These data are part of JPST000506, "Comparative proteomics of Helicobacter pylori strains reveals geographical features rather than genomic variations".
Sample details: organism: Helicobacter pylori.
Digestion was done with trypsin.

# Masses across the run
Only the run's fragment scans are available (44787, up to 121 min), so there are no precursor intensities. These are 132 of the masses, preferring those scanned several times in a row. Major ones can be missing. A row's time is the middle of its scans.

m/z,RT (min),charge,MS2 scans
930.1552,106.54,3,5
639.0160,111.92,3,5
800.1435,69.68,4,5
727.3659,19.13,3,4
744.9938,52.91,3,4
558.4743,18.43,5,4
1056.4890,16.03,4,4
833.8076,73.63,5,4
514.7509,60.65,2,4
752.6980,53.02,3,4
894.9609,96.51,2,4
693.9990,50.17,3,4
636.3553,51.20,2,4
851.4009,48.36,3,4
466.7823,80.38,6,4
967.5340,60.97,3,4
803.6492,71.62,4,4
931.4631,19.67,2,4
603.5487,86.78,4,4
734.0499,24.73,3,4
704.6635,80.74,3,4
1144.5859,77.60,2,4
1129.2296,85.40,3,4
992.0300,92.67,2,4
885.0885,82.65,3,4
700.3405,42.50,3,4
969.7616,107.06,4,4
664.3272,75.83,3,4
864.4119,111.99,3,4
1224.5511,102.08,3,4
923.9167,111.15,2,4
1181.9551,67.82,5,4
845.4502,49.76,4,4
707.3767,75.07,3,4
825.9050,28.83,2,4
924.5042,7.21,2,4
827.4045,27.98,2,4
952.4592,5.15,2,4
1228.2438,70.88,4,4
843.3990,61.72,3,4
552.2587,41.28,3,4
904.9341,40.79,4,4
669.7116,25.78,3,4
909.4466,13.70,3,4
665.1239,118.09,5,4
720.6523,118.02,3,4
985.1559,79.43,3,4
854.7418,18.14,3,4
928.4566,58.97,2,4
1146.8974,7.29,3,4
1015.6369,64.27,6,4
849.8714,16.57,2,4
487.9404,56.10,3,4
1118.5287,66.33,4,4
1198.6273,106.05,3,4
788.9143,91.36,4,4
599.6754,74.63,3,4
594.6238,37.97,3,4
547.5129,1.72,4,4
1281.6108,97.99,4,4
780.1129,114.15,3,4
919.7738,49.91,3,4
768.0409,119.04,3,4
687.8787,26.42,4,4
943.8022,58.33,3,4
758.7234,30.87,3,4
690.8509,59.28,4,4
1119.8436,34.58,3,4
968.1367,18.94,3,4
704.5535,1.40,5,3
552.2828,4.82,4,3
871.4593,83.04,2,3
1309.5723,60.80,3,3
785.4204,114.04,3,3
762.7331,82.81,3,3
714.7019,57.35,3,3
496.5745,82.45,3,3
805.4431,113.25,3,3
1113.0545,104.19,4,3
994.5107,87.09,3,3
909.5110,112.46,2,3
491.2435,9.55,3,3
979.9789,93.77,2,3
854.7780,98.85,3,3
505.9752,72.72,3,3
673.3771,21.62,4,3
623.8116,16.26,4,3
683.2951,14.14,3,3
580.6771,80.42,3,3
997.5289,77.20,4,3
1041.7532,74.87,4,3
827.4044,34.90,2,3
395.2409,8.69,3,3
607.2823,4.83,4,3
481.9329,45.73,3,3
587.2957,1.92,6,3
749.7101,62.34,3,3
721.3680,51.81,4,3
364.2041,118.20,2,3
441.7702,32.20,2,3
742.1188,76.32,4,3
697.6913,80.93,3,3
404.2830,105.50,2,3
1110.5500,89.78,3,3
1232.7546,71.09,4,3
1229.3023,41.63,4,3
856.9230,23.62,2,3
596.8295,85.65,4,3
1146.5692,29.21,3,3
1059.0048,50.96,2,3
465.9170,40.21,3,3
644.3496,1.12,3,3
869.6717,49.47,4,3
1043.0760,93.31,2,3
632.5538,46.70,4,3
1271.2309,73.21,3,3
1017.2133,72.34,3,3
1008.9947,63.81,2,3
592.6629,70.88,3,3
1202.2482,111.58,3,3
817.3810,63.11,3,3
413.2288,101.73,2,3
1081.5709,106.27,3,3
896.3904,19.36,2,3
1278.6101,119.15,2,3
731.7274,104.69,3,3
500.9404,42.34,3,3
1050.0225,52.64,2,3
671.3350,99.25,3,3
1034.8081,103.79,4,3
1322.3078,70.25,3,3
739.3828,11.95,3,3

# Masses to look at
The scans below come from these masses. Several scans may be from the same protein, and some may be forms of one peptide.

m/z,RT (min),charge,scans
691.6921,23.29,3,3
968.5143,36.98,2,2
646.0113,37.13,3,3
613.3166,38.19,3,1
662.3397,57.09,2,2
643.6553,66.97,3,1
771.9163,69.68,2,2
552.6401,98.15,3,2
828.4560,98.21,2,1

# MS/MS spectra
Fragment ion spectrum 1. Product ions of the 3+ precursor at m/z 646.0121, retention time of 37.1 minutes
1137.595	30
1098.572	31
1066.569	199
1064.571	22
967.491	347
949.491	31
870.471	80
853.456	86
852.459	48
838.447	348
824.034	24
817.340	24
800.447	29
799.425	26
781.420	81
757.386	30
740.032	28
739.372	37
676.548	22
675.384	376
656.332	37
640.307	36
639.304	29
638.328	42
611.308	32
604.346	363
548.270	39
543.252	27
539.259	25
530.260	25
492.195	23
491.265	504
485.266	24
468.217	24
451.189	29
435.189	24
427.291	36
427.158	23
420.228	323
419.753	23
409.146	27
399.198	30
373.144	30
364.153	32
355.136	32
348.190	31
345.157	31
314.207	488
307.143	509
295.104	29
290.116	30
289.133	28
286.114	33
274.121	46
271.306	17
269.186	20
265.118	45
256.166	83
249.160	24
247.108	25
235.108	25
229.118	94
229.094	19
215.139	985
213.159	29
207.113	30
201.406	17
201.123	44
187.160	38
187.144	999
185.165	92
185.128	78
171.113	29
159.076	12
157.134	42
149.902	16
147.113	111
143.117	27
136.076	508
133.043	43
Proposed sequence: TLVIGGGNSAVEYAIALC[Carbamidomethyl]K (confidence 0.99)
Identified fragments:
  187.14 a2
  215.14 b2
  307.14 y2
  136.08 imm(Y)
  491.27 y4
  314.21 b3
  675.38 y6
  604.35 y5
  838.45 y7
  967.49 y8
  420.23 y3
  1066.57 y9
  147.11 y1
  229.12 internal-VE
  185.17 internal-LV-CO
  256.17 internal-AIA
  781.42 b9-H2O
  870.47 b10
  185.13 internal-AI
  852.46 b10-H2O
  274.12 internal-LC[Carbamidomethyl]
  201.12 internal-VE-CO
  133.04 imm(C(cam))
  157.13 internal-AI-CO
  427.29 b4
  286.11 internal-GGGN
  1098.57 b12
  348.19 internal-YAI
  345.16 internal-ALC[Carbamidomethyl]
  1137.60 y10
  290.12 y2-NH3
  207.11 internal-YA-CO
  213.16 internal-LV
  171.11 internal-IG
  289.13 y2-H2O
  143.12 internal-IG-CO
  799.43 b9
  235.11 internal-YA
  229.09 internal-GGN
  159.08 internal-SA

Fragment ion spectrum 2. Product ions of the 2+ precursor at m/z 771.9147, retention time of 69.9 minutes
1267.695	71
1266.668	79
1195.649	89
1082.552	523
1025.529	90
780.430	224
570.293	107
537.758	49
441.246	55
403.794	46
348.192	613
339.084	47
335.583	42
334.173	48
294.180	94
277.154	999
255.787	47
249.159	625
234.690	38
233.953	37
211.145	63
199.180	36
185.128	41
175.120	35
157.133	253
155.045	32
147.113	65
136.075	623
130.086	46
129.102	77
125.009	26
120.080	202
Proposed sequence: LYAIGGSTPLEFFK (confidence 0.99)
Identified fragments:
  277.15 b2
  249.16 a2
  136.08 imm(Y)
  348.19 b3
  1082.55 y10
  157.13 internal-AI-CO
  780.43 y6
  120.08 imm(F)
  570.29 y4
  294.18 y2
  1025.53 y9
  1195.65 y11
  1266.67 y12
  129.10 y1-H2O
  147.11 y1
  211.15 internal-PL
  441.25 y3
  130.09 y1-NH3
  185.13 internal-AI

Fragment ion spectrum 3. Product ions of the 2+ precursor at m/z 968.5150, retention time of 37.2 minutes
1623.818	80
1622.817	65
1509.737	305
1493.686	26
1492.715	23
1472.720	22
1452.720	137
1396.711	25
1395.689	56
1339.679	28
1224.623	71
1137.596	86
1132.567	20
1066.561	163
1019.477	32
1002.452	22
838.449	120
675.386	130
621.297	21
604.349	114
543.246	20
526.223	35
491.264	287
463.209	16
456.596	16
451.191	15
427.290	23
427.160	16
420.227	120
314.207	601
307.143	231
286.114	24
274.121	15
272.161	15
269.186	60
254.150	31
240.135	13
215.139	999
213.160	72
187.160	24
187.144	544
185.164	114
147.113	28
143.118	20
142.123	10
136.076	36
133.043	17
The same neutral mass as scan 1, in a different charge state and at about the same time. Recurring here: that scan's y2, y3, y4, y5, y6, y7, y9 and y10.
Proposed sequence: TLVIGGGNSAVEYAIALC[Carbamidomethyl]K (confidence 0.99)
Identified fragments:
  215.14 b2
  314.21 b3
  187.14 a2
  1509.74 y15
  491.26 y4
  307.14 y2
  1066.56 y9
  1452.72 y14
  675.39 y6
  838.45 y7
  420.23 y3
  604.35 y5
  185.16 internal-LV-CO
  1137.60 y10
  1623.82 y16 13C
  213.16 internal-LV
  1224.62 y11
  1622.82 y16
  1395.69 y13
  136.08 imm(Y)
  147.11 y1
  286.11 internal-GGGN
  427.29 b4
  1492.72 y15-NH3
  133.04 imm(C(cam))
  274.12 internal-LC[Carbamidomethyl]

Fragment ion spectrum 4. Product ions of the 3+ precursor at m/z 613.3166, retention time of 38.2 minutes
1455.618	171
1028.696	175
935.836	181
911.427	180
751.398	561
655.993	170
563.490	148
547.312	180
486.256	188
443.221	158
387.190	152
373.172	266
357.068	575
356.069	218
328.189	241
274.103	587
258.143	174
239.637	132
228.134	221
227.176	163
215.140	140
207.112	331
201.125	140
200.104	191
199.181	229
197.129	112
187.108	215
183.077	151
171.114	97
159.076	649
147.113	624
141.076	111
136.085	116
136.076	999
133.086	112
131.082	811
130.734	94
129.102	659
Proposed sequence: SADVILINTC[Carbamidomethyl]GFIESAK (confidence 0.99)
Identified fragments:
  131.08 a2
  129.10 y1-H2O
  159.08 b2
  147.11 y1
  274.10 b3
  751.40 y7
  373.17 b4
  328.19 internal-DVI
  486.26 b5
  911.43 y8
  547.31 y5
  201.13 y2-NH3

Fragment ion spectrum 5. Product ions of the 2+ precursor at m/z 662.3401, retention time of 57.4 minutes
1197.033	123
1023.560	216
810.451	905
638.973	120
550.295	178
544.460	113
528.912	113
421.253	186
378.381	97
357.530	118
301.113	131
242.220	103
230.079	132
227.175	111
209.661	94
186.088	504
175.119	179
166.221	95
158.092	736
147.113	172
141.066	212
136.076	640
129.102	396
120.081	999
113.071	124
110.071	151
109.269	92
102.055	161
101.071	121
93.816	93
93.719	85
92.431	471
Proposed sequence: NADNVFLEFVR (confidence 0.99)
Identified fragments:
  120.08 imm(F)
  810.45 y6
  158.09 a2
  186.09 b2
  1023.56 y8
  421.25 y3
  175.12 y1
  550.30 y4
  102.06 imm(E)
  301.11 b3

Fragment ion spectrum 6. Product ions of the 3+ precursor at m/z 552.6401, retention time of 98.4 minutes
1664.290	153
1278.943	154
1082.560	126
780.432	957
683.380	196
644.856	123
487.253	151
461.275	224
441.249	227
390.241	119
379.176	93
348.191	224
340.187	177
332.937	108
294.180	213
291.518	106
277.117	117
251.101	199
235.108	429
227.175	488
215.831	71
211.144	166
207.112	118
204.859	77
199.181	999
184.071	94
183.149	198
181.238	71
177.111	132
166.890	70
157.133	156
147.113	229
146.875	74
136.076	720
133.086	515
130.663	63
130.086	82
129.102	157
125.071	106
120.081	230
Compared with scan 2, the neutral mass is about 113.08 Da heavier. The peaks in common include scan 2's y1, y2, y3, y6 and y10. Moved by the same mass: that scan's b2 to 390.24 (b3 here), b3 to 461.28 (b4 here), y4 to 683.38 (y5 here).
Proposed sequence: LLYAIGGSTPLEFFK (confidence 0.99)
Identified fragments:
  199.18 a2
  780.43 y6
  136.08 imm(Y)
  227.18 b2
  235.11 internal-YA
  120.08 imm(F)
  147.11 y1
  441.25 y3
  348.19 internal-LYA
  461.28 b4
  294.18 y2
  183.15 internal-PL-CO
  683.38 y5
  340.19 internal-PLE
  211.14 internal-PL
  129.10 y1-H2O
  487.25 internal-PLEF
  1082.56 y10
  390.24 b3
  207.11 internal-YA-CO
  277.12 internal-EF
  130.09 y1-NH3

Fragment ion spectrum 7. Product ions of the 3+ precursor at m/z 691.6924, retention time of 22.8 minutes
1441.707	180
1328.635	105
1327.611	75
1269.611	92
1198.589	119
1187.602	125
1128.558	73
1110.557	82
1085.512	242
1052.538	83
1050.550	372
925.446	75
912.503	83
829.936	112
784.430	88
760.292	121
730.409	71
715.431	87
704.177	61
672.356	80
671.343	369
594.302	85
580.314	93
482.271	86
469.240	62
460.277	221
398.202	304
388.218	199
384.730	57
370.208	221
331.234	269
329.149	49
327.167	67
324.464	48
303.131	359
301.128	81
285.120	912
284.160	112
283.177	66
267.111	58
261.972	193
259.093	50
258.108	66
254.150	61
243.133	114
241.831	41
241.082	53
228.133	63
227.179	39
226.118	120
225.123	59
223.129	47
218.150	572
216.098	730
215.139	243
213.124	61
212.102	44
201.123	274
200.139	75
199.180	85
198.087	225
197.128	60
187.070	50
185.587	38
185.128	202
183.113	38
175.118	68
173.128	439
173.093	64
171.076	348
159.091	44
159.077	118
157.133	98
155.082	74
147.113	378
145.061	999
Proposed sequence: SGASIATALNHGYDAAIEIAK (confidence 0.99)
Identified fragments:
  145.06 b2
  285.12 b4-H2O
  216.10 b3
  218.15 y2
  147.11 y1
  1050.55 y10
  303.13 b4
  398.20 b5-H2O
  201.12 y2-NH3
  331.23 y3
  215.14 internal-IE-CO
  198.09 b3-H2O
  460.28 y4
  185.13 internal-IA
  1187.60 y11
  159.08 internal-AS
  243.13 internal-IE
  157.13 internal-IA-CO
  715.43 y7
  594.30 y11++
  200.14 y2-H2O
  155.08 internal-AT-H2O
  258.11 internal-DAA
  173.09 internal-AT
  228.13 internal-LN
  469.24 b6-H2O
  225.12 internal-IE-H2O
  187.07 internal-DA

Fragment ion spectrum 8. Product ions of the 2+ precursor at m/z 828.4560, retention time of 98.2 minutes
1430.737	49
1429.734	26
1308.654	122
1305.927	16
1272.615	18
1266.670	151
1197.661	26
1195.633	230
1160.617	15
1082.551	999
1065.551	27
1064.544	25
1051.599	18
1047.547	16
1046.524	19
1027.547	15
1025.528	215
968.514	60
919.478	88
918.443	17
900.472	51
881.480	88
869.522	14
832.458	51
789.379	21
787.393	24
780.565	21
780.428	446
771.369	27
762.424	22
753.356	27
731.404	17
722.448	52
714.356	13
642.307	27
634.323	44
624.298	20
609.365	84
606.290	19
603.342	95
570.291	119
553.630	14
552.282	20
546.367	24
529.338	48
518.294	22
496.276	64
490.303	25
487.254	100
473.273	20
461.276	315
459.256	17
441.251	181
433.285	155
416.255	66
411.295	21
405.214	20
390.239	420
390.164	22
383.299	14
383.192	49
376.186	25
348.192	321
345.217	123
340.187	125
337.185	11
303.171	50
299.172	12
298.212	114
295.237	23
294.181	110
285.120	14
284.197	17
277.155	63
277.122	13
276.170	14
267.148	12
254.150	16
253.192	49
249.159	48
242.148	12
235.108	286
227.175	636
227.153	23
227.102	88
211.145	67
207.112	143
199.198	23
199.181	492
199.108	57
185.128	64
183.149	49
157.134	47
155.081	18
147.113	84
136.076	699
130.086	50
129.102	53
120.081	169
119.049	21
Same neutral mass as scan 6, at another charge and at about the same time. Shared peaks include scan 6's b2, b3, b4, y1, y2, y3, y6 and y10.
Proposed sequence: LLYAIGGSTPLEFFK (confidence 0.99)
Identified fragments:
  1082.55 y10
  136.08 imm(Y)
  227.18 b2
  199.18 a2
  780.43 y6
  390.24 b3
  348.19 internal-LYA
  461.28 b4
  235.11 internal-YA
  1195.63 y11
  1025.53 y9
  441.25 y3
  120.08 imm(F)
  1266.67 y12
  207.11 internal-YA-CO
  340.19 internal-PLE
  570.29 y4
  294.18 y2
  487.25 internal-PLEF
  881.48 y7
  147.11 y1
  211.15 internal-PL
  185.13 internal-AI
  277.16 y2-NH3
  968.51 y8
  199.11 internal-TP
  129.10 y1-H2O
  130.09 y1-NH3
  183.15 internal-PL-CO
  157.13 internal-AI-CO
  634.32 internal-PLEFF
  1065.55 y10-H2O 13C
  1429.73 y13
  1197.66 b12-H2O
  1064.54 y10-H2O
  762.42 y6-H2O
  405.21 internal-YAIG
  552.28 y4-H2O
  276.17 y2-H2O
  299.17 internal-AIGG
  242.15 internal-AIG

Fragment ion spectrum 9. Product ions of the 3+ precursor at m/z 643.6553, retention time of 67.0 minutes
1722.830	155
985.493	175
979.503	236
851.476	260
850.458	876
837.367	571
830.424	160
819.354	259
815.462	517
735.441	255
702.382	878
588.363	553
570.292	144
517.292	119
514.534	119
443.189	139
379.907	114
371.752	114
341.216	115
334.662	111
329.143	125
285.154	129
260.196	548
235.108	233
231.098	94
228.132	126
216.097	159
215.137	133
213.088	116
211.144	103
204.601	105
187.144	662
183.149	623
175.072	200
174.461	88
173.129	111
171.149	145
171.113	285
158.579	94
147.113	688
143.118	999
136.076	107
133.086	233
Proposed sequence: DSFKEETLEDFTNLLK (confidence 0.99)
Identified fragments:
  850.46 y7
  147.11 y1
  187.14 y3++
  837.37 b7
  588.36 y5
  260.20 y2
  819.35 b7-H2O
  735.44 y6
  979.50 y8
  235.11 internal-SF
  175.07 a2
  216.10 internal-TN
  215.14 internal-TL
  228.13 internal-NL
  213.09 internal-ET-H2O
  341.22 internal-NLL
  231.10 internal-ET

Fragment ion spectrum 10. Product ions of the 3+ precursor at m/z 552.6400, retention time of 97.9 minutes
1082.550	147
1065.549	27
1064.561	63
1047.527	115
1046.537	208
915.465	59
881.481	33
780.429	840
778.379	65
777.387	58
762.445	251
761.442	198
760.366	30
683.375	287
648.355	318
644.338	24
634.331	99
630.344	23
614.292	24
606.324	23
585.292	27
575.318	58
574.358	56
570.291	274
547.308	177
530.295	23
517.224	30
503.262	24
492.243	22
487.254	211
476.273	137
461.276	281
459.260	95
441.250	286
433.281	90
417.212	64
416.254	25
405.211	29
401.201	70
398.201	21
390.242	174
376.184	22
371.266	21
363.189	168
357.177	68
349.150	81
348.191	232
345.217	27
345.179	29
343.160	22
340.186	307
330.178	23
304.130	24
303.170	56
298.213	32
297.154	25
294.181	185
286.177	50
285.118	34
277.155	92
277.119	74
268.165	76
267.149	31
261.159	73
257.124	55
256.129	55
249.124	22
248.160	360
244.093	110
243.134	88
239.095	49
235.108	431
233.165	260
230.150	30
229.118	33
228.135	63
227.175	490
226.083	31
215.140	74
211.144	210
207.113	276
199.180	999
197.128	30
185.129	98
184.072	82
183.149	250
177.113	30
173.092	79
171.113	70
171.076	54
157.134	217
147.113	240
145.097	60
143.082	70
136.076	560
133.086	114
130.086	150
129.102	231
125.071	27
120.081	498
Same precursor as scan 6. Recurring here: scan 6's b3, b4, y1, y2, y3, y5, y6 and y10.
Proposed sequence: LLYAIGGSTPLEFFK (confidence 0.99)
Identified fragments:
  199.18 a2
  780.43 y6
  136.08 imm(Y)
  120.08 imm(F)
  227.18 b2
  235.11 internal-YA
  340.19 internal-PLE
  683.38 y5
  441.25 y3
  461.28 b4
  207.11 internal-YA-CO
  570.29 y4
  183.15 internal-PL-CO
  147.11 y1
  348.19 internal-LYA
  129.10 y1-H2O
  157.13 internal-AI-CO
  487.25 internal-PLEF
  211.14 internal-PL
  294.18 y2
  390.24 b3
  130.09 y1-NH3
  1082.55 y10
  185.13 internal-AI
  277.16 y2-NH3
  433.28 a4
  243.13 internal-LE
  215.14 internal-LE-CO
  277.12 internal-EF
  171.11 internal-IG
  228.14 internal-IGG
  574.36 b5
  881.48 y7
  405.21 internal-YAIG
  343.16 internal-GSTP
  249.12 internal-EF-CO

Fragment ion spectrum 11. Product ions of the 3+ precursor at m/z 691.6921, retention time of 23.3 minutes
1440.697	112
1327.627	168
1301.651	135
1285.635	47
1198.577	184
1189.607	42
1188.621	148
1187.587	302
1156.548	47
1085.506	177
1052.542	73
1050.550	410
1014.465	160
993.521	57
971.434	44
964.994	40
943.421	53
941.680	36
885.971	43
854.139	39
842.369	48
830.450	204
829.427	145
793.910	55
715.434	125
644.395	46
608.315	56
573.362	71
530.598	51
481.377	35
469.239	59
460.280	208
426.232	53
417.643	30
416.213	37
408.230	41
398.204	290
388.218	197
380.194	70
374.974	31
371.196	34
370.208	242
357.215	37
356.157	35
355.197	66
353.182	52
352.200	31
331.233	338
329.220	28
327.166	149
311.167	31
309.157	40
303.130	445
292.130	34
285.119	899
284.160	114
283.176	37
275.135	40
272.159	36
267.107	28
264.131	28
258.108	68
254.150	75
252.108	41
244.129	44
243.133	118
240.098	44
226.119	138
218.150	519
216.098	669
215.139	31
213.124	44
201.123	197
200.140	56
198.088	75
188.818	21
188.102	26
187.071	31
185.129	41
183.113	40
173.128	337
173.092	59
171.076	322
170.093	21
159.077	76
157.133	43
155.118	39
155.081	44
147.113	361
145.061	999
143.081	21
The same precursor as scan 7. The peaks in common include that scan's b4, y1, y2, y3, y4, y7, y10 and y11.
Proposed sequence: SGASIATALNHGYDAAIEIAK (confidence 0.99)
Identified fragments:
  145.06 b2
  285.12 b4-H2O
  216.10 b3
  218.15 y2
  303.13 b4
  1050.55 y10
  147.11 y1
  331.23 y3
  1187.59 y11
  398.20 b5-H2O
  460.28 y4
  830.45 y8
  388.22 a5
  201.12 y2-NH3
  829.43 y16++
  226.12 internal-ATA-H2O
  1301.65 y12
  715.43 y7
  243.13 internal-IE
  159.08 internal-AS
  198.09 b3-H2O
  254.15 internal-ASI-H2O
  573.36 y5
  258.11 internal-DAA
  173.09 internal-AT
  469.24 b6-H2O
  993.52 y9
  200.14 y2-H2O
  793.91 y15++
  644.40 y6
  155.08 internal-AT-H2O
  244.13 internal-ATA
  157.13 internal-IA-CO
  885.97 y17++
  252.11 internal-NH
  185.13 internal-IA
  964.99 y19++
  275.14 a4
  416.21 b5
  357.22 internal-IATA
  272.16 internal-ASI
  187.07 internal-DA
  215.14 internal-IE-CO
  188.10 a3
  143.08 internal-AA

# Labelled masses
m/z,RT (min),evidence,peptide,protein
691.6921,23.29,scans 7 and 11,SGASIATALNHGYDAAIEIAK,a variant or close relative of NAD(P)/FAD-dependent oxidoreductase (A0AAW9KP34)
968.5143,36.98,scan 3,TLVIGGGNSAVEYAIALC[Carbamidomethyl]K,NAD(P)/FAD-dependent oxidoreductase (A0AAW9KP34)
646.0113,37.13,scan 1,TLVIGGGNSAVEYAIALC[Carbamidomethyl]K,NAD(P)/FAD-dependent oxidoreductase (A0AAW9KP34)
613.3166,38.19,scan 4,SADVILINTC[Carbamidomethyl]GFIESAK,a variant or close relative of rimO
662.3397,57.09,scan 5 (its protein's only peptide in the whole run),NADNVFLEFVR,Cytosine-specific methyltransferase (A0ABD6HX87) (rests on one peptide)
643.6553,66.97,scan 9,DSFKEETLEDFTNLLK,NAD(P)/FAD-dependent oxidoreductase (A0AAW9KP34) (or a close relative)
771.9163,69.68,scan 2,LYAIGGSTPLEFFK,NAD(P)/FAD-dependent oxidoreductase (A0AAW9KP34)
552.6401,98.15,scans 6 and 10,LLYAIGGSTPLEFFK,NAD(P)/FAD-dependent oxidoreductase (A0AAW9KP34)
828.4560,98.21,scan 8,LLYAIGGSTPLEFFK,NAD(P)/FAD-dependent oxidoreductase (A0AAW9KP34)

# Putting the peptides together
- Scans 1, 2, 3, 6, 7, 8, 9, 10 and 11: 5 peptides of NAD(P)/FAD-dependent oxidoreductase (RGC63_01640, A0AAW9KP34) or of its close relatives.